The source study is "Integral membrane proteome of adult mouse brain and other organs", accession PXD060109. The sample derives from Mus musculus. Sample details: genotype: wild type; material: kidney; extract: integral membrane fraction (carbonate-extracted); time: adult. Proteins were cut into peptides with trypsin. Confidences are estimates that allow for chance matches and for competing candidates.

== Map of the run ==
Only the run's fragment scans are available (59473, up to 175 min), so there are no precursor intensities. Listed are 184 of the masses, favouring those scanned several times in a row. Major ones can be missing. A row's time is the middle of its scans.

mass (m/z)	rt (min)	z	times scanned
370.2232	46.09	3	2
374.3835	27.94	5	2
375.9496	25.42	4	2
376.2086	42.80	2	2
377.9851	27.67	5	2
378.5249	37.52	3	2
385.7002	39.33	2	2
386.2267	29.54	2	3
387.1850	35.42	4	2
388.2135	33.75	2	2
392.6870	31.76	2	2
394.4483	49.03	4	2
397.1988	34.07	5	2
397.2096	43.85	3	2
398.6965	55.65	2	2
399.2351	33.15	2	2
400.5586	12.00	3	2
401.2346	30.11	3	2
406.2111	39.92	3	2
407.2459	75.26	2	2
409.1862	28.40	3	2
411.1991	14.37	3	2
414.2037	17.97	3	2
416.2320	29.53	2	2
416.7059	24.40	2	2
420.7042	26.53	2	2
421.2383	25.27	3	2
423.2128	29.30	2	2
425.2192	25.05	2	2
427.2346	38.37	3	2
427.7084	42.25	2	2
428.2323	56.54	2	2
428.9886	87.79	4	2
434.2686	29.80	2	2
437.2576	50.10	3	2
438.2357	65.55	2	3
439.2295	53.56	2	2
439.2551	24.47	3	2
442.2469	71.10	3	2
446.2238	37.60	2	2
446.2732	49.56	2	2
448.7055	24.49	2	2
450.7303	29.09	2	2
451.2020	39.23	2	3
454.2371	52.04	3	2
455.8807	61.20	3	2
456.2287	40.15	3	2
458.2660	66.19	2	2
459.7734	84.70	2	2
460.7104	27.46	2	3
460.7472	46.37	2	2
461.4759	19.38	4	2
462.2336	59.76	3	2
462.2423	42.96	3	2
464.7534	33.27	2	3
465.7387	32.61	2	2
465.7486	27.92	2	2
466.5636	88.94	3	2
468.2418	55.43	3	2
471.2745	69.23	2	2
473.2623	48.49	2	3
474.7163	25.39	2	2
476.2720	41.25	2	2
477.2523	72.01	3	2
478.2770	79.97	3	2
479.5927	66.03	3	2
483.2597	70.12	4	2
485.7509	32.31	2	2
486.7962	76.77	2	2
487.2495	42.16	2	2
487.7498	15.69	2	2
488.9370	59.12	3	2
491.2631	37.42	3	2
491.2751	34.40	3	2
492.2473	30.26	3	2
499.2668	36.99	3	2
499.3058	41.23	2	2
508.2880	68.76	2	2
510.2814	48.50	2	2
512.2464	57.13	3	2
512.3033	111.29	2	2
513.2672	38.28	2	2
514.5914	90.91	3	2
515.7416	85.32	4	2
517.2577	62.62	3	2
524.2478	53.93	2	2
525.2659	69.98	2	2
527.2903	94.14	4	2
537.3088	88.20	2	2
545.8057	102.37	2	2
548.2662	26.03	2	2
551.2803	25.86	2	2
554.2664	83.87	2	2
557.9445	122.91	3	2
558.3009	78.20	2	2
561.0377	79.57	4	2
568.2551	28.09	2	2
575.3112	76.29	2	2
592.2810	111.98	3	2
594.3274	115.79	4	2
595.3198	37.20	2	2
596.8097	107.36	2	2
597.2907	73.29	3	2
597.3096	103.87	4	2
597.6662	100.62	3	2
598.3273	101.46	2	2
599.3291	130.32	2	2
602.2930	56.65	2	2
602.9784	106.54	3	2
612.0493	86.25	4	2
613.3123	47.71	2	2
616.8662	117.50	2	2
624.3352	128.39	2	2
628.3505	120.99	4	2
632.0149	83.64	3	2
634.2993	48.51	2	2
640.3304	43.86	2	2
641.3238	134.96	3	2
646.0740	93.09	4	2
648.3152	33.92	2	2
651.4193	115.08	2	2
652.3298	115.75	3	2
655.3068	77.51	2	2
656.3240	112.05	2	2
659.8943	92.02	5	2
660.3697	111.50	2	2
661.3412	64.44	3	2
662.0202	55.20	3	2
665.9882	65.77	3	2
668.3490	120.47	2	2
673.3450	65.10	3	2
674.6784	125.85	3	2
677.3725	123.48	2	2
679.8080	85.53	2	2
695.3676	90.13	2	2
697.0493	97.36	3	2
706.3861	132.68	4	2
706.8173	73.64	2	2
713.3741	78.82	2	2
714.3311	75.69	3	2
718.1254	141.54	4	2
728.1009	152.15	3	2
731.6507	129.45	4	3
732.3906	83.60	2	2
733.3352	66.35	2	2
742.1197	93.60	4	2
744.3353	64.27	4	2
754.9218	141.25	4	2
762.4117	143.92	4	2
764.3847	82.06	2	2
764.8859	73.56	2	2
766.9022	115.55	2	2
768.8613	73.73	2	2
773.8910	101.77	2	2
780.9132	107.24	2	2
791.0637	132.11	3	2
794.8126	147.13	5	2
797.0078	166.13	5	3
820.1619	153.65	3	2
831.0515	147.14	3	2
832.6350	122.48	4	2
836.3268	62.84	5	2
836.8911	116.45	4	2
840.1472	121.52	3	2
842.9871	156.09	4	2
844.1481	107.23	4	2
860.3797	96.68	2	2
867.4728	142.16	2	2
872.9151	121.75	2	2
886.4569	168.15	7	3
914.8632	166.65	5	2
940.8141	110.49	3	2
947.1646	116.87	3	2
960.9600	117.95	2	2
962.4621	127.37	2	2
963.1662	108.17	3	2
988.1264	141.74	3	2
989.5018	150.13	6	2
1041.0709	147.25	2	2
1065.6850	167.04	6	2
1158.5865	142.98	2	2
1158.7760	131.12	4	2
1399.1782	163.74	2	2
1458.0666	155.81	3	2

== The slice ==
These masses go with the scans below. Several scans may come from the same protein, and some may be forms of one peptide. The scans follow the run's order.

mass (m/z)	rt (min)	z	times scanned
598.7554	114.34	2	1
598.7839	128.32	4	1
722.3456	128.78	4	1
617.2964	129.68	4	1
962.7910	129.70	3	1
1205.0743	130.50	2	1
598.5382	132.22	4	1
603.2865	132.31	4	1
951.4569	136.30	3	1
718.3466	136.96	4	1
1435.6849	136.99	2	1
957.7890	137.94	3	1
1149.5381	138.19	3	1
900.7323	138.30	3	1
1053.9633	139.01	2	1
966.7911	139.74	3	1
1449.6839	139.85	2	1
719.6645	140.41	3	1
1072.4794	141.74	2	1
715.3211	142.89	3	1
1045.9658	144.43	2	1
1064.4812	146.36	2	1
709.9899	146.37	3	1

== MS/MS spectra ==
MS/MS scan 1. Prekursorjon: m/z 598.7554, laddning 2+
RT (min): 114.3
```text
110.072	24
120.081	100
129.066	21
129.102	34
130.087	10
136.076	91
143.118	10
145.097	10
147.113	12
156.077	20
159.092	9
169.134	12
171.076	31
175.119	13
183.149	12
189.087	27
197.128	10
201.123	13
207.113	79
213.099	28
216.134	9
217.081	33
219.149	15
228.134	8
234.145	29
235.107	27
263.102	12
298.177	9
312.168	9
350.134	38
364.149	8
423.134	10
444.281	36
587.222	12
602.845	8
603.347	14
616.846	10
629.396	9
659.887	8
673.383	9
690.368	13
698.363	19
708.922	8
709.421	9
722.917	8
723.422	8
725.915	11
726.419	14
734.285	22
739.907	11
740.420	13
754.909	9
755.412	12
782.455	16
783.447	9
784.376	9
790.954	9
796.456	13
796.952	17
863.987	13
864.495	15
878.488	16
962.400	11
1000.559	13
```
Suggested sequence: SFDIFC(cam)DVGH
Confidence: near certain
Source protein: Cytochrome P450 4B1 (Cyp4b1, Q64462)
What each peak is:
imm. H	110.07
imm. F	120.08
y1	156.08
a2	207.11
y2	213.10
b2	235.11
y3	312.17
b3	350.13
internal-FC(cam)D	423.13
y5	587.22
y6	734.29
y8	962.40

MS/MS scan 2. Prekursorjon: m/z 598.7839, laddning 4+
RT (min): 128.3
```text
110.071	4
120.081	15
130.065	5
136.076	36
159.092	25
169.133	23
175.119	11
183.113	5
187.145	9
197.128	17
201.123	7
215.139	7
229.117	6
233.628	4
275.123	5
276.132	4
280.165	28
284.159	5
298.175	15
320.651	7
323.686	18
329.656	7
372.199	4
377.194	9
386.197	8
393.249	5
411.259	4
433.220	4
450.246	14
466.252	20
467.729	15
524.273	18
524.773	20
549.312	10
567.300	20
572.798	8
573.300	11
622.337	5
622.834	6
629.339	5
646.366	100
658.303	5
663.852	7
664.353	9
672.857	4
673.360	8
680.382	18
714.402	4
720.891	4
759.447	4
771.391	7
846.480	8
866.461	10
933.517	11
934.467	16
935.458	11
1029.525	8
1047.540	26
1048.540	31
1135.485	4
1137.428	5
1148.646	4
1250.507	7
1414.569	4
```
Suggested sequence: IDSFQYHN(-nh3)DFIYWLTPHGR
Confidence: long shot
Could also be: IDSFQ(-nh3)YHNDFIYWLTPHGR [long shot]
Source protein: Cytochrome P450 4B1 (Cyp4b1, Q64462), if the peptide is right
What each peak is for the first candidate:
imm. H	110.07
imm. F	120.08
imm. Y	136.08
imm. W	159.09
y1	175.12
a2	201.12
b2	229.12
y4++	233.63
y4	466.25
y5	567.30
y6	680.38
y7	866.46
y8	1029.53
b10	1250.51

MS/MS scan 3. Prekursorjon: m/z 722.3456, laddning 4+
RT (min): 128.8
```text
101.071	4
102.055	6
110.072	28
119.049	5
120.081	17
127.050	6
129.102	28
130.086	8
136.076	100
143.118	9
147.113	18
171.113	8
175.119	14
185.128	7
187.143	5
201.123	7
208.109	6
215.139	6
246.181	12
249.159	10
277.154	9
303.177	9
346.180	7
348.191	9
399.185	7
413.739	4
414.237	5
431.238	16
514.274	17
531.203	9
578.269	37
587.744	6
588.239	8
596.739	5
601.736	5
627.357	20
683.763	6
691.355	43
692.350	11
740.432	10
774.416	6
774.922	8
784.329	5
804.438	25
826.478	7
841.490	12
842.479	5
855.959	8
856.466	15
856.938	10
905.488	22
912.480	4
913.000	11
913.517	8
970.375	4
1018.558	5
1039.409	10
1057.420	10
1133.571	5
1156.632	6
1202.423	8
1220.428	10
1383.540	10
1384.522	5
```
Suggested sequence: GDSGLSHSDNSYYLAVSDLTLLM(ox)QQR
Confidence: very likely
Source protein: Cytochrome P450 4B1 (Cyp4b1, Q64462)
What each peak is:
imm. Q	101.07
imm. H	110.07
imm. Y	136.08
internal-GL-CO	143.12
internal-GL	171.11
y1	175.12
internal-LA	185.13
internal-LT-CO	187.14
internal-LS	201.12
internal-LT	215.14
internal-YL-CO	249.16
internal-YL	277.15
y2	303.18
y5++	346.18
internal-YLA	348.19
y3	431.24
y4-CH4SO	514.27
y4	578.27
b12-H2O++	601.74
y5-CH4SO	627.36
b13-NH3++	683.76
y5	691.36
b15++	784.33
y6	804.44
y7-CH4SO	841.49
y7	905.49
b10	970.38
y8	1018.56
b11-H2O	1039.41
b11	1057.42
y10-CH4SO	1156.63
b13	1383.54

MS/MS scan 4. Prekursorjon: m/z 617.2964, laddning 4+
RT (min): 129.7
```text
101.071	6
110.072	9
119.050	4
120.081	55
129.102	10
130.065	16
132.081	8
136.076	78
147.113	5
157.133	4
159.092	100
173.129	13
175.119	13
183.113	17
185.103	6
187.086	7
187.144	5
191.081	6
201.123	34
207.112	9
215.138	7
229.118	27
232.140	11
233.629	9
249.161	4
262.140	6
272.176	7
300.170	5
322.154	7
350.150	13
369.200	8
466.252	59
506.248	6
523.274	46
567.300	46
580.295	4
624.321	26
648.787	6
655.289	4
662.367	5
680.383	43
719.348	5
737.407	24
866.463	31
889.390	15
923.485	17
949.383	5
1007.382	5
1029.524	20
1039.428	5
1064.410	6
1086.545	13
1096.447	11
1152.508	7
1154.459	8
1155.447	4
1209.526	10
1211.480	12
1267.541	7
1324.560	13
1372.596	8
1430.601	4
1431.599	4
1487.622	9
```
Suggested sequence: none found

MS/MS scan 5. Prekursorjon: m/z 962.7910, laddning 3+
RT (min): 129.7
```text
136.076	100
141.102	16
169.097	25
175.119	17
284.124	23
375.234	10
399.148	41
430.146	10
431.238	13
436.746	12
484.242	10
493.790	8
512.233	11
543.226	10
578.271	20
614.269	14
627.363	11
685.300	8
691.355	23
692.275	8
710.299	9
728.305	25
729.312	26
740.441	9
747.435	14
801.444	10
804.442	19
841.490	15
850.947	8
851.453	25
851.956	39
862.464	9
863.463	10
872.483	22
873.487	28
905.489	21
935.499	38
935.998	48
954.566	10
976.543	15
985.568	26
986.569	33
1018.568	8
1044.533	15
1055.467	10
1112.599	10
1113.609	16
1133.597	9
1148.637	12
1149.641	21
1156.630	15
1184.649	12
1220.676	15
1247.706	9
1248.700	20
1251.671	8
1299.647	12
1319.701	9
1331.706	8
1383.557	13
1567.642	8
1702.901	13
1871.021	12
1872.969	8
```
Same neutral mass as scan 3, at another charge. Shared peaks include scan 3's b13, y1, y3, y4, y5, y6, y7 and y8.
Suggested sequence: GDSGLSHSDNSYYLAVSDLTLLM(ox)QQR
Confidence: very likely
Source protein: Cytochrome P450 4B1 (Cyp4b1, Q64462)
What each peak is:
imm. Y	136.08
y1	175.12
y3	431.24
y4	578.27
y5	691.36
b13++	692.28
y6-CH4SO	740.44
y6	804.44
y7-CH4SO	841.49
y7	905.49
y8-CH4SO	954.57
y8	1018.57
y9	1133.60
y10-CH4SO	1156.63
y11	1319.70
b13	1383.56
b15	1567.64
Probable co-eluting peptide: KGSITSVQAIYVPADDLTDPAPATTFAHLDATTVLSR/4 at m/z 961.50, with y3 375.23, y7 747.44, b8 801.44, y8 862.46, b9 872.48, b10 985.57, y10 1112.60, b11 1148.64, b12 1247.71

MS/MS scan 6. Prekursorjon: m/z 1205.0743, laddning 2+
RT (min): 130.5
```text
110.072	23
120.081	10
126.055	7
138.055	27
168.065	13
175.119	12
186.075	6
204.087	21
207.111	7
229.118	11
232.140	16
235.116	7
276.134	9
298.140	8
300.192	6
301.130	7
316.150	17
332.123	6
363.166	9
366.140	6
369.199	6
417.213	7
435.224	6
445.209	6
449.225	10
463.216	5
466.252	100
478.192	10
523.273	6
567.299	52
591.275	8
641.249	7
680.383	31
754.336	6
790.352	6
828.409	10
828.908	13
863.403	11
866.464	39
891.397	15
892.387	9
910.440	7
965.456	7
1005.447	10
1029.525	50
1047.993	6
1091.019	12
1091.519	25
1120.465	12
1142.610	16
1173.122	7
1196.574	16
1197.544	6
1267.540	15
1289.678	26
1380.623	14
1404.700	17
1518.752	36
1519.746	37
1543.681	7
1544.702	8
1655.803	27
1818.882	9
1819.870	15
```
Suggested sequence: IDSFQYHNDFIYWLTPHGR
Confidence: near certain
Source protein: Cytochrome P450 4B1 (Cyp4b1, Q64462)
What each peak is:
imm. H	110.07
imm. F	120.08
y1	175.12
b2	229.12
y2	232.14
internal-FQ	276.13
b3-H2O	298.14
internal-YH	301.13
b3	316.15
internal-SFQ	363.17
y3	369.20
a4	435.22
b4-H2O	445.21
y4-NH3	449.23
b4	463.22
y4	466.25
internal-DSFQ	478.19
y5	567.30
b5	591.28
y6	680.38
b6	754.34
y13++	828.41
y13++ 13C	828.91
a7	863.40
y7	866.46
b7	891.40
y15-NH3++	965.46
b8	1005.45
y8	1029.53
y17++	1091.02
y17++ 13C	1091.52
b9	1120.47
y9	1142.61
b10	1267.54
y10	1289.68
b11	1380.62
y11	1404.70
y12	1518.75
y12 13C	1519.75
b12	1543.68
y13	1655.80
y14	1818.88

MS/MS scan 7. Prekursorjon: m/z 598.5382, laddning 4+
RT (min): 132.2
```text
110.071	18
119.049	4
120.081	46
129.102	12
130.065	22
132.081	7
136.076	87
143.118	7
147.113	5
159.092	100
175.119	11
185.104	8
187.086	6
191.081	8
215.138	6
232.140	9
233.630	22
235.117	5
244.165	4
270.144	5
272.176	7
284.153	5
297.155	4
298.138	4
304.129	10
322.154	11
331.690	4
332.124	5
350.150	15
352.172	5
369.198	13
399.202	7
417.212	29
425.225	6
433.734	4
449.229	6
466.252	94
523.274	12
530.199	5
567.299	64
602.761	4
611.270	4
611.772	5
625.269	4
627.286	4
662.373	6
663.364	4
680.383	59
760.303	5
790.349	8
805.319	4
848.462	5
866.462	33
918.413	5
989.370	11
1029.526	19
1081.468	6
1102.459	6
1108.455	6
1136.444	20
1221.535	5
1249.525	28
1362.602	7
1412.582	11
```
Suggested sequence: ID(-h2o)SFQYHNDFIYWLTPHGR
Confidence: long shot
Could also be: IDSFQYHND(-h2o)FIYWLTPHGR [long shot]; IDS(-h2o)FQYHNDFIYWLTPHGR [long shot]
Source protein: Cytochrome P450 4B1 (Cyp4b1, Q64462)
What each peak is for the first candidate:
imm. H	110.07
imm. F	120.08
imm. Y	136.08
imm. W	159.09
y1	175.12
y3++	185.10
internal-LT	215.14
y2	232.14
y4++	233.63
internal-PH	235.12
a3	270.14
y5++	284.15
b3	298.14
internal-YW-CO	322.15
y6-H2O++	331.69
internal-D(-h2o)SF	332.12
internal-YW	350.15
y3-NH3	352.17
y3	369.20
y7-NH3++	425.23
y7++	433.73
y4-NH3	449.23
y4	466.25
internal-YHND	530.20
y5	567.30
b10++	625.27
y6-H2O	662.37
y6	680.38
y7	866.46
y8	1029.53
b9	1102.46
a10	1221.54
b10	1249.53
b11	1362.60

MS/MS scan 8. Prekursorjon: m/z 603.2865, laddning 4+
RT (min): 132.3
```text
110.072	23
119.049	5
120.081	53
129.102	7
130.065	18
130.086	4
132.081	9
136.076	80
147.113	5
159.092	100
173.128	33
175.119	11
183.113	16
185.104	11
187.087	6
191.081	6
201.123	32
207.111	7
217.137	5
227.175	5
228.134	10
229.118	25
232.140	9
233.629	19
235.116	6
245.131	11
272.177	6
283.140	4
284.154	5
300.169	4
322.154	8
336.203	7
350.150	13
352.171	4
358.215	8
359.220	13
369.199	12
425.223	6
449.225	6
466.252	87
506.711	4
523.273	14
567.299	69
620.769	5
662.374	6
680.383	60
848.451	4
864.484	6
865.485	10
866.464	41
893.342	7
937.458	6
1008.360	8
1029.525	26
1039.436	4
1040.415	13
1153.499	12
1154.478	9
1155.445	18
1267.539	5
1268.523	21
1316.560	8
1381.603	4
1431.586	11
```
Relative to scan 6, the neutral mass is about 0.98 Da heavier. Shared peaks include that scan's y1, y2, y3, y4, y5, y6, y7 and y8. Moved by the same mass: scan 6's b10 to 1268.52, b11 to 1381.60.
Suggested sequence: IDSFQYHN(deam)DFIYWLTPHGR
Confidence: likely
Could also be: IDSFQ(deam)YHNDFIYWLTPHGR [long shot]
Source protein: Cytochrome P450 4B1 (Cyp4b1, Q64462)
What each peak is for the first candidate:
imm. H	110.07
imm. F	120.08
imm. Y	136.08
imm. W	159.09
y1	175.12
y3++	185.10
a2	201.12
b2	229.12
y2	232.14
y4++	233.63
internal-WL-CO	272.18
y5++	284.15
internal-WL	300.17
internal-YW-CO	322.15
internal-YW	350.15
y3-NH3	352.17
y3	369.20
y7-NH3++	425.22
y4-NH3	449.23
y4	466.25
y5	567.30
y6-H2O	662.37
y6	680.38
y7-H2O	848.45
y7	866.46
y8	1029.53
b10	1268.52
b11	1381.60

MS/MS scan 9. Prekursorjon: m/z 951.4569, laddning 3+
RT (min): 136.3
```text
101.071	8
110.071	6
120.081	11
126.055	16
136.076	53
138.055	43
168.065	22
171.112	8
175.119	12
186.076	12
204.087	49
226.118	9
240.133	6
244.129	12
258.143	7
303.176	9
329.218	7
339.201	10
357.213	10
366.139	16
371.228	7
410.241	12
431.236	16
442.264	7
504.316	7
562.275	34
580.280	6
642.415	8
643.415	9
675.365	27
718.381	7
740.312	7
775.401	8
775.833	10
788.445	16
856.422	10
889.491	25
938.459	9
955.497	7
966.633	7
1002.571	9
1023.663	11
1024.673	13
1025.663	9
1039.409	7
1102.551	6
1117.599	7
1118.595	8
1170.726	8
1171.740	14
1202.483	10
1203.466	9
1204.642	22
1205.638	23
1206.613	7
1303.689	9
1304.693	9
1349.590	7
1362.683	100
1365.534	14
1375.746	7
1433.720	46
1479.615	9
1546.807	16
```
Suggested sequence: GDSGLSHSD(-h2o)NSYYLAVSDLTLLMQQR
Confidence: long shot
Could also be: GD(-h2o)SGLSHSDNSYYLAVSDLTLLMQQR [long shot]; GDSGLSHSDNS(-h2o)YYLAVSDLTLLMQQR [long shot]; GDSGLS(-h2o)HSDNSYYLAVSDLTLLMQQR [long shot]
Source protein: Cytochrome P450 4B1 (Cyp4b1, Q64462), if the peptide is right
What each peak is for the first candidate:
imm. Q	101.07
imm. H	110.07
imm. Y	136.08
y1	175.12
internal-SGL-H2O	240.13
internal-SGL	258.14
y2	303.18
internal-LAVS	371.23
y3	431.24
y4	562.28
y5	675.37
y6	788.45
y7	889.49
y8	1002.57
b11	1039.41
y9	1117.60
y9 13C	1118.60
b12	1202.48
y10	1204.64
y10 13C	1205.64
y11	1303.69
y11 13C	1304.69
b13	1365.53

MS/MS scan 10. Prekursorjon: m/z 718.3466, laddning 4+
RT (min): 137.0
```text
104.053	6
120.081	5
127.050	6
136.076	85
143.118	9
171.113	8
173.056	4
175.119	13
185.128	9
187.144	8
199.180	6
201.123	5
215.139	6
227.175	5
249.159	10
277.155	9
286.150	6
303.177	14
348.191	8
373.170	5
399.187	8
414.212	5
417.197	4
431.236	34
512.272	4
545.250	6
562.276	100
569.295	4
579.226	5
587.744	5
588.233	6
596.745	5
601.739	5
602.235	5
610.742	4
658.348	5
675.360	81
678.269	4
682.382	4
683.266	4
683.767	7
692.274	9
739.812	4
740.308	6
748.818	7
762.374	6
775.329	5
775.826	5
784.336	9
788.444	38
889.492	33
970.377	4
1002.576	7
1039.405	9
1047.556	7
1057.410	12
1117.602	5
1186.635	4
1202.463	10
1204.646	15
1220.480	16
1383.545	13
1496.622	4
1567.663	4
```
Relative to scan 5, this peptide measures about 15.99 Da lighter. The peaks in common include scan 5's b13, b13++, b15, y1 and y3. Shifted by that mass: that scan's y4 to 562.28, y5 to 675.36, y6 to 788.44, y7 to 889.49, y8 to 1002.58.
Suggested sequence: GDSGLSHSDNSYYLAVSDLTLLMQQR
Confidence: near certain
Source protein: Cytochrome P450 4B1 (Cyp4b1, Q64462)
What each peak is:
imm. M	104.05
imm. Y	136.08
internal-GL-CO	143.12
internal-GL	171.11
b2	173.06
y1	175.12
internal-LA	185.13
internal-LT-CO	187.14
internal-LL-CO	199.18
internal-LS	201.12
internal-LT	215.14
internal-LL	227.18
internal-YL-CO	249.16
internal-YL	277.16
y2-NH3	286.15
y2	303.18
internal-YLA	348.19
internal-DSGL	373.17
y3-NH3	414.21
internal-SDLT	417.20
y3	431.24
y4-NH3	545.25
y4	562.28
b12-H2O++	601.74
b12-NH3++	602.24
b12++	610.74
y5	675.36
b13-H2O++	683.27
b13-NH3++	683.77
b13++	692.27
b14-H2O++	739.81
b14-NH3++	740.31
b14++	748.82
b15-H2O++	775.33
b15-NH3++	775.83
b15++	784.34
y6	788.44
y7	889.49
b10	970.38
y8	1002.58
b11-H2O	1039.41
b11	1057.41
y9	1117.60
b12-H2O	1202.46
y10	1204.65
b12	1220.48
b13	1383.55
b14	1496.62
b15	1567.66

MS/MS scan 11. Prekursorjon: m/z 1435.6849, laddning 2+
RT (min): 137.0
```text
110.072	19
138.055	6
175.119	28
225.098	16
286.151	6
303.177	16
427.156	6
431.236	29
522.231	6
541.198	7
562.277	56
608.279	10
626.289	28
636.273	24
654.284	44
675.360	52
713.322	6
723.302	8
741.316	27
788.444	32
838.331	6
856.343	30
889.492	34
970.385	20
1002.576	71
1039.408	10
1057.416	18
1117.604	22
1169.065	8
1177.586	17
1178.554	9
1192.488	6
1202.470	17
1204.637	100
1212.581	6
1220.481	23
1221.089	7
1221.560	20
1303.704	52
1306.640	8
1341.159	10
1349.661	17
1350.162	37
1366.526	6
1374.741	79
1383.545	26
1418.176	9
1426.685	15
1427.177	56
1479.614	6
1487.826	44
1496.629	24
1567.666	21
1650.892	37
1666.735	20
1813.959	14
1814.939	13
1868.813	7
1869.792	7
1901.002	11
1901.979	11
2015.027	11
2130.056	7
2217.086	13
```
Same neutral mass as scan 10, at another charge and at about the same time. Recurring here: that scan's y3, y4, y5, y6, y7, y8, y9 and y10.
Suggested sequence: GDSGLSHSDNSYYLAVSDLTLLMQQR
Confidence: near certain
Source protein: Cytochrome P450 4B1 (Cyp4b1, Q64462)
What each peak is:
imm. H	110.07
y1	175.12
internal-SH	225.10
y2-NH3	286.15
y2	303.18
internal-SHSD	427.16
y3	431.24
y4	562.28
a7	626.29
b7-H2O	636.27
b7	654.28
y5	675.36
a8	713.32
b8-H2O	723.30
b8	741.32
y6	788.44
b9-H2O	838.33
b9	856.34
y7	889.49
b10	970.39
y8	1002.58
b11-H2O	1039.41
b11	1057.42
y9	1117.60
y20-NH3++	1169.07
y20++	1177.59
a12	1192.49
b12-H2O	1202.47
y10	1204.64
y21-NH3++	1212.58
b12	1220.48
y21++	1221.09
y11	1303.70
y24-NH3++	1341.16
y24++	1349.66
y24++ 13C	1350.16
b13-NH3	1366.53
y12	1374.74
b13	1383.55
parent-H2O++	1426.69
parent-NH3++	1427.18
b14-NH3	1479.61
y13	1487.83
b14	1496.63
b15	1567.67
y14	1650.89
b16	1666.74
y15	1813.96
y17	2015.03
y18	2130.06
y19	2217.09

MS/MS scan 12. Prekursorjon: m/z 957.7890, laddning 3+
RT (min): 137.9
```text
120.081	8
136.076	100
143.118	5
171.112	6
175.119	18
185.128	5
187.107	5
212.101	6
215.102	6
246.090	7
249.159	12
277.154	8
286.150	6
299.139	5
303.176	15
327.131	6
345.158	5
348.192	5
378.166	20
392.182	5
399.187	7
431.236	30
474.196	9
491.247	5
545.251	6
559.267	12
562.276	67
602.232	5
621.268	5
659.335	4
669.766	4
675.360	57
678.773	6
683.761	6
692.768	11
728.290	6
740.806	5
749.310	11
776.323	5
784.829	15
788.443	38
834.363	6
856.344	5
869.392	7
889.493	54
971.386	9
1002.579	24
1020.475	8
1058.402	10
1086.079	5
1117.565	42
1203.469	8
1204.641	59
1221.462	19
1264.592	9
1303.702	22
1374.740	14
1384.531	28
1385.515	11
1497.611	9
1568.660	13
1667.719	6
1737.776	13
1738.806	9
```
Against scan 10, the neutral mass is about 0.99 Da heavier. Shared peaks include that scan's y2, y3, y4, y5, y6, y7, y8 and y10. Moved by the same mass, divided by the ion's charge: scan 10's b11 to 1058.40, b12 to 1221.46, b13 to 1384.53, b13++ to 692.77, b14 to 1497.61.
Suggested sequence: GDSGLSHSDN(deam)SYYLAVSDLTLLMQQR
Confidence: near certain
Source protein: Cytochrome P450 4B1 (Cyp4b1, Q64462)
What each peak is:
imm. Y	136.08
internal-GL-CO	143.12
internal-GL	171.11
y1	175.12
internal-LA	185.13
internal-VS	187.11
internal-YL-CO	249.16
internal-YL	277.15
y2-NH3	286.15
internal-YY-CO	299.14
y2	303.18
internal-YY	327.13
internal-YLA	348.19
y3	431.24
y4-NH3	545.25
y4	562.28
b12-H2O++	602.23
y5	675.36
b13-H2O++	683.76
b13++	692.77
b14++	749.31
b15-NH3++	776.32
b15++	784.83
y6	788.44
b16++	834.36
b9	856.34
y7	889.49
y8	1002.58
b11	1058.40
y10	1204.64
b12	1221.46
y11	1303.70
y12	1374.74
b13	1384.53
b14	1497.61
b15	1568.66
b16	1667.72

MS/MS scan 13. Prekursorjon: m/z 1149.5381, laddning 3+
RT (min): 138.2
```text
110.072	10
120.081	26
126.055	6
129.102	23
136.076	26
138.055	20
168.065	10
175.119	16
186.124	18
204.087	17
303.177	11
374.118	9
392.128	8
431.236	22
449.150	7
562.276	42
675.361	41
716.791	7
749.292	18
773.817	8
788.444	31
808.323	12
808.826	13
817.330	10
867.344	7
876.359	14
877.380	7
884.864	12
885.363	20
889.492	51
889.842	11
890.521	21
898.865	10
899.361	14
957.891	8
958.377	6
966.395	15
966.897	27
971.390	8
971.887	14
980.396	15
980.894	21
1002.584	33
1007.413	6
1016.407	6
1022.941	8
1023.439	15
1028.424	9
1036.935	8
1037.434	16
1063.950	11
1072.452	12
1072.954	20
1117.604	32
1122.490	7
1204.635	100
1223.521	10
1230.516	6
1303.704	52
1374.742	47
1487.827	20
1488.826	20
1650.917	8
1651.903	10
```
Against scan 10, this peptide measures about 576.24 Da heavier. The peaks in common include that scan's y3, y4, y5, y6, y7, y8, y9 and y10. Shifted by that mass, divided by the ion's charge: scan 10's b2 to 749.29 (b7 here), b12++ to 898.87 (b17++ here), b13++ to 980.40 (b18++ here), b14++ to 1036.94 (b19++ here), b15++ to 1072.45 (b20++ here).
Suggested sequence: C(pyrocam)TFGKGDSGLSHSDNSYYLAVSDLTLLMQQR
Confidence: likely
Source protein: Cytochrome P450 4B1 (Cyp4b1, Q64462), if the peptide is right
What each peak is:
imm. H	110.07
imm. F	120.08
imm. Y	136.08
y1	175.12
internal-GK	186.12
y2	303.18
b3-H2O	374.12
b3	392.13
y3	431.24
b4	449.15
y4	562.28
y5	675.36
b14++	716.79
b7	749.29
b15++	773.82
y6	788.44
b16-H2O++	808.32
b16-NH3++	808.83
b16++	817.33
y7	889.49
b17++	898.87
b17++ 13C	899.36
b18-H2O++	971.39
b18-NH3++	971.89
b18++	980.40
b18++ 13C	980.89
y8	1002.58
b19-NH3++	1028.42
b19++	1036.94
b19++ 13C	1037.43
b20-NH3++	1063.95
b20++	1072.45
b20++ 13C	1072.95
y9	1117.60
y10	1204.64
b12	1230.52
y11	1303.70
y12	1374.74
y13	1487.83
y13 13C	1488.83

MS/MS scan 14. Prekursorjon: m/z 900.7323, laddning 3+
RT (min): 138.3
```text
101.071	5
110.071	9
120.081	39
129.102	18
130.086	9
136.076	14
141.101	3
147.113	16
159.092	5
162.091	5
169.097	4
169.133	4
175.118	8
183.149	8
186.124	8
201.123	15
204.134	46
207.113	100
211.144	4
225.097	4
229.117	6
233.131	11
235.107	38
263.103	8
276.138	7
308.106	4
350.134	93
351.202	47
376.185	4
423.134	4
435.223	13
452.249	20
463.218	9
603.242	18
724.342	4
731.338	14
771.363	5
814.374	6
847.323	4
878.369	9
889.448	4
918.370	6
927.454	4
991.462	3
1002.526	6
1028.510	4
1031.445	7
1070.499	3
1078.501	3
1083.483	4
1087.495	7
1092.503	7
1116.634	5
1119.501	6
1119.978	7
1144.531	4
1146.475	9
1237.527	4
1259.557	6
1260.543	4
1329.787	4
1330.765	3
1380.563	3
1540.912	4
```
Suggested sequence: SFDIFC(cam)DVGHMALDTLM(ox)KC(triox)TFGK
Confidence: very likely
Source protein: Cytochrome P450 4B1 (Cyp4b1, Q64462)
What each peak is:
imm. H	110.07
imm. F	120.08
y1-H2O	129.10
y1-NH3	130.09
y1	147.11
y2-H2O	186.12
internal-DI-CO	201.12
y2	204.13
a2	207.11
internal-DI	229.12
b2	235.11
internal-FD	263.10
internal-M(ox)K	276.14
internal-FC(cam)	308.11
b3	350.13
y3	351.20
internal-FDI	376.19
internal-FC(cam)D	423.13
y4-NH3	435.22
y4	452.25
b4	463.22
y5	603.24
y6	731.34
y7-CH4SO	814.37
y7	878.37
y8-CH4SO	927.45
y8	991.46
y9-CH4SO	1028.51
y9	1092.50
b12	1380.56

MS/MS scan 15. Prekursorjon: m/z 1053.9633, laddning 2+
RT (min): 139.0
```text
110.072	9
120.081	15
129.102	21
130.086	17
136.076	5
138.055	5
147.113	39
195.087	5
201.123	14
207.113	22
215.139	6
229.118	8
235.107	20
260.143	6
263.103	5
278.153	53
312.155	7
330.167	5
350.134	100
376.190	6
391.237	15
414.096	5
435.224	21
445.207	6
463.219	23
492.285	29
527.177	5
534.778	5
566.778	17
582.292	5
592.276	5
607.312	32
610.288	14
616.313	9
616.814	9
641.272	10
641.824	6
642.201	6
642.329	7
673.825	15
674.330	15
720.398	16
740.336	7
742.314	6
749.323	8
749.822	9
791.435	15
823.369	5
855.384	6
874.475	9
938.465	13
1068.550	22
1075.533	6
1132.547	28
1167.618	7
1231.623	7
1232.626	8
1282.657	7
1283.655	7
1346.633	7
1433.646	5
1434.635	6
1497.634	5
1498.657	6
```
Against scan 14, the neutral mass is about 593.26 Da lighter. The peaks in common include scan 14's b2, b3, b4 and y1.
Suggested sequence: SFDIFC(triox)DVGHM(ox)ALDTLMK
Confidence: very likely
Source protein: Cytochrome P450 4B1 (Cyp4b1, Q64462)
What each peak is:
imm. H	110.07
imm. F	120.08
y1-H2O	129.10
y1-NH3	130.09
y1	147.11
internal-GH	195.09
internal-DI-CO	201.12
a2	207.11
internal-TL	215.14
internal-DI	229.12
b2	235.11
y2-H2O	260.14
internal-FD	263.10
y2	278.15
internal-LDT-H2O	312.16
internal-LDT	330.17
b3	350.13
internal-FDI	376.19
y3	391.24
internal-FC(triox)D	414.10
a4	435.22
b4-H2O	445.21
b4	463.22
y4	492.29
internal-DIFC(triox)	527.18
y10-CH4SO++	534.78
y10++	566.78
a5	582.29
b5-H2O	592.28
y5	607.31
b5	610.29
y11++	616.31
y11++ 13C	616.81
y12-CH4SO++	641.82
y12-CH4SO++ 13C	642.33
y12++	673.83
y12++ 13C	674.33
y6	720.40
y13++	749.32
y13++ 13C	749.82
y7	791.44
y8-CH4SO	874.48
y8	938.47
y10-CH4SO	1068.55
y9	1075.53
y10	1132.55
y11-CH4SO	1167.62
y11	1231.62
y11 13C	1232.63
y12	1346.63
y13-CH4SO	1433.65
y13	1497.63

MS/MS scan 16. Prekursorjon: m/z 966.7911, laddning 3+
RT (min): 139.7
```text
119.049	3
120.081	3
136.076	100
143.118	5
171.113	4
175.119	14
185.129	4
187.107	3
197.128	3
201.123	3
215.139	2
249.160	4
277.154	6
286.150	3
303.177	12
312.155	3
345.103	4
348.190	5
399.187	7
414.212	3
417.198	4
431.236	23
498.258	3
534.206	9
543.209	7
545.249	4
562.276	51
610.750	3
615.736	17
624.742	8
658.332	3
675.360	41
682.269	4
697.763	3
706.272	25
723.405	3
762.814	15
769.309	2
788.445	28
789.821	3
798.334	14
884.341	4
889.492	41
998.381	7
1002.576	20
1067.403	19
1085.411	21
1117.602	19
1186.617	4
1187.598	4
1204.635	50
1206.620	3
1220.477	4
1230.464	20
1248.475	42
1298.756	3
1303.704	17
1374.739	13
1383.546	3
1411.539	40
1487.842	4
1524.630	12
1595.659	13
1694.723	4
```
Suggested sequence: (fo)-GDSGLSHSDNSYYLAVSDLTLLMQQR
Confidence: long shot
Could also be: GDS(fo)GLSHSDNSYYLAVSDLTLLMQQR [long shot]
Source protein: Cytochrome P450 4B1 (Cyp4b1, Q64462), if the peptide is right
What each peak is for the first candidate:
imm. Y	136.08
internal-GL-CO	143.12
internal-GL	171.11
y1	175.12
internal-LA	185.13
internal-VS	187.11
internal-LT-H2O	197.13
internal-LS	201.12
internal-LT	215.14
internal-YL-CO	249.16
internal-YL	277.15
y2-NH3	286.15
y2	303.18
b4	345.10
internal-YLA	348.19
y3-NH3	414.21
internal-SDLT	417.20
y3	431.24
b11-H2O++	534.21
b11++	543.21
y4-NH3	545.25
y4	562.28
b12-H2O++	615.74
b12++	624.74
y5-NH3	658.33
y5	675.36
b13-NH3++	697.76
b13++	706.27
b14++	762.81
b8	769.31
y6	788.45
b15-NH3++	789.82
b15++	798.33
b9	884.34
y7	889.49
b10	998.38
y8	1002.58
b11-H2O	1067.40
b11	1085.41
y9	1117.60
y10-H2O	1186.62
y10-NH3	1187.60
y10	1204.64
a12	1220.48
b12-H2O	1230.46
b12	1248.48
y11	1303.70
y12	1374.74
a13	1383.55
b13	1411.54
b14	1524.63
b15	1595.66
b16	1694.72

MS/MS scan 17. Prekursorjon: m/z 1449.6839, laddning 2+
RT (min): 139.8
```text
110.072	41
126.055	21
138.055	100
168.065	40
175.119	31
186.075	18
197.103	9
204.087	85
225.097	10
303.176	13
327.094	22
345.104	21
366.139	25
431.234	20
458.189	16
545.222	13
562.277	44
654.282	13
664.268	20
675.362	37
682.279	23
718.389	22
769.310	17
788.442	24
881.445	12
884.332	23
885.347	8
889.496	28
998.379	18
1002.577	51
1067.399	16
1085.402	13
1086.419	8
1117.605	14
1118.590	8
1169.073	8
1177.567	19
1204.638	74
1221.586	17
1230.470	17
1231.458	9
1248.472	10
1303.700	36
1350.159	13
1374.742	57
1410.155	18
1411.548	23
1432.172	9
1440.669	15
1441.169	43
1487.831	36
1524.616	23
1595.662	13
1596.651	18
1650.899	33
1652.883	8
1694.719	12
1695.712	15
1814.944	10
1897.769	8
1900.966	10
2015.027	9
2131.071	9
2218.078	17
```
Relative to scan 10, the neutral mass is about 28.00 Da heavier. Shared peaks include that scan's y3, y4, y5, y6, y7, y8, y9 and y10. Shifted by that mass: that scan's b10 to 998.38, b11 to 1085.40, b12 to 1248.47, b13 to 1411.55, b14 to 1524.62.
Suggested sequence: (fo)-GDSGLSHSDNSYYLAVSDLTLLMQQR
Confidence: very likely
Source protein: Cytochrome P450 4B1 (Cyp4b1, Q64462)
What each peak is:
imm. H	110.07
y1	175.12
internal-SH-CO	197.10
internal-SH	225.10
y2	303.18
b4-H2O	327.09
b4	345.10
y3	431.23
b5	458.19
b6	545.22
y4	562.28
a7	654.28
b7-H2O	664.27
y5	675.36
b7	682.28
b8	769.31
y6	788.44
b9	884.33
y7	889.50
b10	998.38
y8	1002.58
b11-H2O	1067.40
b11	1085.40
y9	1117.61
y20-NH3++	1169.07
y20++	1177.57
y10	1204.64
b12-H2O	1230.47
b12-NH3	1231.46
b12	1248.47
y11	1303.70
y12	1374.74
b13	1411.55
parent-H2O++	1440.67
parent-NH3++	1441.17
y13	1487.83
b14	1524.62
b15	1595.66
y14	1650.90
b16	1694.72
b16 13C	1695.71
y16	1900.97
y17	2015.03

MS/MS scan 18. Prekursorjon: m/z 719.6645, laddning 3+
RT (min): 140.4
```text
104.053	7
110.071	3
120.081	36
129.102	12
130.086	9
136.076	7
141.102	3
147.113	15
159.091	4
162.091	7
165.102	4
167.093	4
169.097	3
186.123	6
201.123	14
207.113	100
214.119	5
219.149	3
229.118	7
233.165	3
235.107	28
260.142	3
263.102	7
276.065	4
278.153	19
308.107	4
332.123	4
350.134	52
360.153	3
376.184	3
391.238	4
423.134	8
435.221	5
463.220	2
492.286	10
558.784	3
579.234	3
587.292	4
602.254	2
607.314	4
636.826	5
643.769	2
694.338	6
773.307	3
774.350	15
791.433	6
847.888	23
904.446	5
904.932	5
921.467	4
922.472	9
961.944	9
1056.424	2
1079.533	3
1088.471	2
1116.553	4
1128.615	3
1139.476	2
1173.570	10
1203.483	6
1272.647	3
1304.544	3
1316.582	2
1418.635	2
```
Relative to scan 1, the neutral mass is about 960.48 Da heavier. The peaks in common include that scan's b2 and b3. Moved by the same mass: scan 1's y1 to 1116.55 (y9 here), y2 to 1173.57 (y10 here), y3 to 1272.65 (y11 here).
Suggested sequence: SFDIFC(cam)DVGH(cam)MALDTLMK
Confidence: very likely
Source protein: Cytochrome P450 4B1 (Cyp4b1, Q64462)
What each peak is:
imm. M	104.05
imm. H	110.07
imm. F	120.08
y1-H2O	129.10
y1-NH3	130.09
y1	147.11
internal-DI-CO	201.12
a2	207.11
internal-DI	229.12
b2	235.11
y2-H2O	260.14
internal-FD	263.10
internal-C(cam)D	276.07
y2	278.15
internal-FC(cam)	308.11
b3-H2O	332.12
b3	350.13
internal-FDI	376.18
y3	391.24
internal-FC(cam)D	423.13
a4	435.22
b4	463.22
y4	492.29
y9++	558.78
y10++	587.29
y5	607.31
y11++	636.83
y12++	694.34
y13++	774.35
y7	791.43
y14++	847.89
y8	922.47
y16++	961.94
y9	1116.55
y10	1173.57
y11	1272.65

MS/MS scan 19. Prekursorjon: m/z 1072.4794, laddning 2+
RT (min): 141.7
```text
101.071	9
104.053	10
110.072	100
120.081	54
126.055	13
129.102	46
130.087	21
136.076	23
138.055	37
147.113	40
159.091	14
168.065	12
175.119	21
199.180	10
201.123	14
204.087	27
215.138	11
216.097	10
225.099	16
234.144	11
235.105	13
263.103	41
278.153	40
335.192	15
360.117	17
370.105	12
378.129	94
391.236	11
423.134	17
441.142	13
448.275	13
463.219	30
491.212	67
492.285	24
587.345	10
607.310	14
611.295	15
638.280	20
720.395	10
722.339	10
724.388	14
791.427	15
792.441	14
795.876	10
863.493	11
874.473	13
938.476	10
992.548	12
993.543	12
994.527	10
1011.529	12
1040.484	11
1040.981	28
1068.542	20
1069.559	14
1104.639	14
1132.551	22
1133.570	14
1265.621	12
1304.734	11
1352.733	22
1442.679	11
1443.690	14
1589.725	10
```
Compared with scan 18, the neutral mass is about 13.03 Da lighter. Recurring here: scan 18's y1, y2, y3, y4, y5 and y7.
Suggested sequence: (fo)-SFDIFC(cam)DVGHM(ox)ALDTLMK
Confidence: very likely
Source protein: Cytochrome P450 4B1 (Cyp4b1, Q64462)
What each peak is:
imm. M	104.05
imm. H	110.07
imm. F	120.08
y1-H2O	129.10
y1-NH3	130.09
y1	147.11
internal-TL	215.14
a2	235.11
b2	263.10
y2	278.15
b3-H2O	360.12
b3	378.13
y3	391.24
internal-FC(cam)D	423.13
a4	463.22
b4	491.21
y4	492.29
y5	607.31
b5	638.28
y6	720.40
y7	791.43
y8-CH4SO	874.47
y8	938.48
y9-CH4SO	1011.53
parent-CH4SO++	1040.48
y10-CH4SO	1068.54
y10	1132.55
y13-CH4SO	1442.68
y13-CH4SO 13C	1443.69

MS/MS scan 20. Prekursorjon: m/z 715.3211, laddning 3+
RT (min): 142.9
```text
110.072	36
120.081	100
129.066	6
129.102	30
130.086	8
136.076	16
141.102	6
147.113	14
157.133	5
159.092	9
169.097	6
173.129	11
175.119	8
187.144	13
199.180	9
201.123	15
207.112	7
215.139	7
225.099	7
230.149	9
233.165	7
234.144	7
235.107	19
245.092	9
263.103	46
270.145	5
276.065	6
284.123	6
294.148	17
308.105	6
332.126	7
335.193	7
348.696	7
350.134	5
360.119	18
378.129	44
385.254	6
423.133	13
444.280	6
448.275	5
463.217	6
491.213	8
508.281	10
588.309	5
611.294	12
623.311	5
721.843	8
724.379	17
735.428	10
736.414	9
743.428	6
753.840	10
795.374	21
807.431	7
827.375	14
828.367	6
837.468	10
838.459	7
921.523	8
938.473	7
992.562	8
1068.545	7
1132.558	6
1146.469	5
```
Same neutral mass as scan 19, in a different charge state. A modification may sit on another residue here, which would move the fragments between the two sites. Shared peaks include scan 19's b2, b3, b4, y1, y8 and y10.
Suggested sequence: (fo)-SFDIFC(cam)DVGHMALDTLM(ox)K
Confidence: very likely
Source protein: Cytochrome P450 4B1 (Cyp4b1, Q64462)
What each peak is:
imm. H	110.07
imm. F	120.08
y1-H2O	129.10
y1-NH3	130.09
y1	147.11
internal-TL-CO	187.14
internal-TL	215.14
y2-CH4SO	230.15
a2	235.11
b2-H2O	245.09
b2	263.10
internal-C(cam)D	276.07
y2	294.15
internal-FC(cam)	308.11
a3	350.13
b3-H2O	360.12
b3	378.13
internal-FC(cam)D	423.13
y4-CH4SO	444.28
a4	463.22
b4	491.21
y4	508.28
y5	623.31
y13-CH4SO++	721.84
y7-CH4SO	743.43
y13++	753.84
y14-CH4SO++	795.37
y7	807.43
y14++	827.38
y8	938.47
y10-CH4SO	1068.55
y10	1132.56

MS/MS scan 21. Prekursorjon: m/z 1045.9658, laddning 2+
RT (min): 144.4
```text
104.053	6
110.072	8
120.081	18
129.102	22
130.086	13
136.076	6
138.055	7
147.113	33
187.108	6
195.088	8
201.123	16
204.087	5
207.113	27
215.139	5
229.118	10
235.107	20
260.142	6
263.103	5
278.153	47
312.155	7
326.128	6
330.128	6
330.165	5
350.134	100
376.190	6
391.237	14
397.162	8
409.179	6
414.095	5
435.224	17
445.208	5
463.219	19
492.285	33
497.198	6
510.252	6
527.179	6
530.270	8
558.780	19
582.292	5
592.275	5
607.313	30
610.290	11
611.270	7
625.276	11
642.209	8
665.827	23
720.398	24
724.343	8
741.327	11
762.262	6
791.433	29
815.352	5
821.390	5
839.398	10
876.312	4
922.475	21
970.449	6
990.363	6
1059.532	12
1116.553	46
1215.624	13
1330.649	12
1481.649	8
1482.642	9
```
Against scan 15, this peptide measures about 15.99 Da lighter. Recurring here: scan 15's b5, y1, y2, y3, y4, y5, y6 and y7. Moved by the same mass, divided by the ion's charge: scan 15's y8 to 922.48, y9 to 1059.53, y10 to 1116.55, y10++ to 558.78, y11 to 1215.62.
Suggested sequence: SFDIFC(triox)DVGHMALDTLMK
Confidence: very likely
Source protein: Cytochrome P450 4B1 (Cyp4b1, Q64462)
What each peak is:
imm. M	104.05
imm. H	110.07
imm. F	120.08
y1-H2O	129.10
y1-NH3	130.09
y1	147.11
internal-GH	195.09
internal-DI-CO	201.12
a2	207.11
internal-TL	215.14
internal-DI	229.12
b2	235.11
y2-H2O	260.14
internal-FD	263.10
y2	278.15
internal-LDT-H2O	312.16
internal-GHM	326.13
internal-LDT	330.17
b3	350.13
internal-FDI	376.19
y3	391.24
internal-FC(triox)D	414.10
a4	435.22
b4-H2O	445.21
b4	463.22
y4	492.29
internal-DIFC(triox)	527.18
y9++	530.27
y10++	558.78
a5	582.29
b5-H2O	592.28
y5	607.31
b5	610.29
y12++	665.83
y6	720.40
y13++	741.33
y7	791.43
b7	876.31
y8	922.48
y9	1059.53
y10	1116.55
y11	1215.62
y12	1330.65
y13	1481.65
y13 13C	1482.64

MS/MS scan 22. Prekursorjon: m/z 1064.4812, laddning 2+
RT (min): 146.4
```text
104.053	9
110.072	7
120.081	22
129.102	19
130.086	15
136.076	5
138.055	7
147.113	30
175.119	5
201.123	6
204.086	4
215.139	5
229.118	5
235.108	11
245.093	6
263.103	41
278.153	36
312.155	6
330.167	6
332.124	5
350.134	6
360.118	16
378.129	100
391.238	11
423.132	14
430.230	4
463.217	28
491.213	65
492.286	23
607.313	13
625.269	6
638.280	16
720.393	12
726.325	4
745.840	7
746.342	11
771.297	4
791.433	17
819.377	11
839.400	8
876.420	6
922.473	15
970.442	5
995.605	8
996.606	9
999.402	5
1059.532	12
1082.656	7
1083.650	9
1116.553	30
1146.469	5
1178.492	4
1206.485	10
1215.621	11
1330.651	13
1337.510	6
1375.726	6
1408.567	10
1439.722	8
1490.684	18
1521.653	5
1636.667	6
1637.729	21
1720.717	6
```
Against scan 20, this peptide measures about 15.99 Da lighter. The peaks in common include scan 20's b2, b3, b4 and y1. Shifted by that mass: scan 20's y2 to 278.15, y4 to 492.29, y5 to 607.31, y7 to 791.43, y8 to 922.47.
Suggested sequence: (fo)-SFDIFC(cam)DVGHMALDTLMK
Confidence: very likely
Source protein: Cytochrome P450 4B1 (Cyp4b1, Q64462)
What each peak is:
imm. M	104.05
imm. H	110.07
imm. F	120.08
y1-H2O	129.10
y1-NH3	130.09
y1	147.11
internal-DI-CO	201.12
internal-TL	215.14
internal-DI	229.12
a2	235.11
b2-H2O	245.09
b2	263.10
y2	278.15
internal-LDT-H2O	312.16
internal-LDT	330.17
a3	350.13
b3-H2O	360.12
b3	378.13
y3	391.24
internal-FC(cam)D	423.13
a4	463.22
b4	491.21
y4	492.29
y5	607.31
b5	638.28
y6	720.39
y13++	745.84
y13++ 13C	746.34
y7	791.43
y14++	819.38
y8	922.47
y9	1059.53
y10	1116.55
a10	1178.49
b10	1206.49
y11	1215.62
y12	1330.65
b12	1408.57
y13	1490.68
b13	1521.65
b14	1636.67

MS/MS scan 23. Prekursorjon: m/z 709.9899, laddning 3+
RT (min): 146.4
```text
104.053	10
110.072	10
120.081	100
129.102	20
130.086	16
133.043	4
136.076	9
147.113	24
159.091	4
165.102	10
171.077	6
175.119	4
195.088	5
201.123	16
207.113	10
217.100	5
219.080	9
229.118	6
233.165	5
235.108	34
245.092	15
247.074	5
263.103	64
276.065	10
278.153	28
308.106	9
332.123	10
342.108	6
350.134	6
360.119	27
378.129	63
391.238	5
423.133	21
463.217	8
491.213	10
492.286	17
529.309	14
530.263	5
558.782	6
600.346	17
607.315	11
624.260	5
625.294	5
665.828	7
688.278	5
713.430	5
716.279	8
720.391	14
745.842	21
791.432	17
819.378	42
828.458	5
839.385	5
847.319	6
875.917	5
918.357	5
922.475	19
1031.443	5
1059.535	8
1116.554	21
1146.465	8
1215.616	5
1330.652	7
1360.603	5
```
Same neutral mass as scan 22, at another charge and at about the same time. Shared peaks include scan 22's y7, y8, y9, y10, y11, y12, y13++ and y14++.
Suggested sequence: (fo)-SFDIFC(cam)DVGHMALDTLMK
Confidence: very likely
Source protein: Cytochrome P450 4B1 (Cyp4b1, Q64462)
What each peak is:
imm. M	104.05
imm. H	110.07
imm. F	120.08
y1-H2O	129.10
y1-NH3	130.09
imm. C(cam)	133.04
y1	147.11
internal-GH	195.09
internal-DI-CO	201.12
internal-DI	229.12
a2	235.11
b2-H2O	245.09
b2	263.10
internal-C(cam)D	276.07
y2	278.15
internal-FC(cam)	308.11
a3	350.13
b3-H2O	360.12
b3	378.13
y3	391.24
internal-FC(cam)D	423.13
a4	463.22
b4	491.21
y4	492.29
y9++	530.26
y10++	558.78
y5	607.32
y12++	665.83
y6	720.39
y13++	745.84
y7	791.43
y14++	819.38
y15++	875.92
y8	922.48
y9	1059.54
y10	1116.55
y11	1215.62
y12	1330.65

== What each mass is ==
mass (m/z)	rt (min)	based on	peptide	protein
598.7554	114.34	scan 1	SFDIFC(cam)DVGH	Cyp4b1
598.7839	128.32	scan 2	IDSFQYHN(-nh3)DFIYWLTPHGR (only a guess)	Cyp4b1, if the peptide is right
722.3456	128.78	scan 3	GDSGLSHSDNSYYLAVSDLTLLM(ox)QQR	Cyp4b1
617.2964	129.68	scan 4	not assigned	-
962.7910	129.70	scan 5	GDSGLSHSDNSYYLAVSDLTLLM(ox)QQR	Cyp4b1
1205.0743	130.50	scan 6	IDSFQYHNDFIYWLTPHGR	Cyp4b1
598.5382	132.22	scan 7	ID(-h2o)SFQYHNDFIYWLTPHGR (site uncertain)	Cyp4b1
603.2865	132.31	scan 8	IDSFQYHN(deam)DFIYWLTPHGR (site uncertain)	Cyp4b1
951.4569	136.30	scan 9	GDSGLSHSD(-h2o)NSYYLAVSDLTLLMQQR (only a guess)	Cyp4b1, if the peptide is right
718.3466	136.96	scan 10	GDSGLSHSDNSYYLAVSDLTLLMQQR	Cyp4b1
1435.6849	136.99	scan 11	GDSGLSHSDNSYYLAVSDLTLLMQQR	Cyp4b1
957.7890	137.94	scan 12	GDSGLSHSDN(deam)SYYLAVSDLTLLMQQR	Cyp4b1
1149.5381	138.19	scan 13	C(pyrocam)TFGKGDSGLSHSDNSYYLAVSDLTLLMQQR (uncertain)	Cyp4b1, if the peptide is right
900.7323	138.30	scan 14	SFDIFC(cam)DVGHMALDTLM(ox)KC(triox)TFGK	Cyp4b1
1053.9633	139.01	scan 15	SFDIFC(triox)DVGHM(ox)ALDTLMK	Cyp4b1
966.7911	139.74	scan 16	(fo)-GDSGLSHSDNSYYLAVSDLTLLMQQR (only a guess)	Cyp4b1, if the peptide is right
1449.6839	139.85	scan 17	(fo)-GDSGLSHSDNSYYLAVSDLTLLMQQR	Cyp4b1
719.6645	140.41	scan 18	SFDIFC(cam)DVGH(cam)MALDTLMK	Cyp4b1
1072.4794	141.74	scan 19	(fo)-SFDIFC(cam)DVGHM(ox)ALDTLMK	Cyp4b1
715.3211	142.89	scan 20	(fo)-SFDIFC(cam)DVGHMALDTLM(ox)K	Cyp4b1
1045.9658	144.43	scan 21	SFDIFC(triox)DVGHMALDTLMK	Cyp4b1
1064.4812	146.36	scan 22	(fo)-SFDIFC(cam)DVGHMALDTLMK	Cyp4b1
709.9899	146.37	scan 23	(fo)-SFDIFC(cam)DVGHMALDTLMK	Cyp4b1

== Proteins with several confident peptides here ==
- Scans 1, 3, 5, 6, 7, 8, 10, 11, 12, 14, 15, 17, 18, 19, 20, 21, 22 and 23: 5 peptides of Cytochrome P450 4B1 (Cyp4b1, Q64462). These scans cover residues 177-244 of its 511 residues. Scans 2, 9, 13 and 16 may belong here too.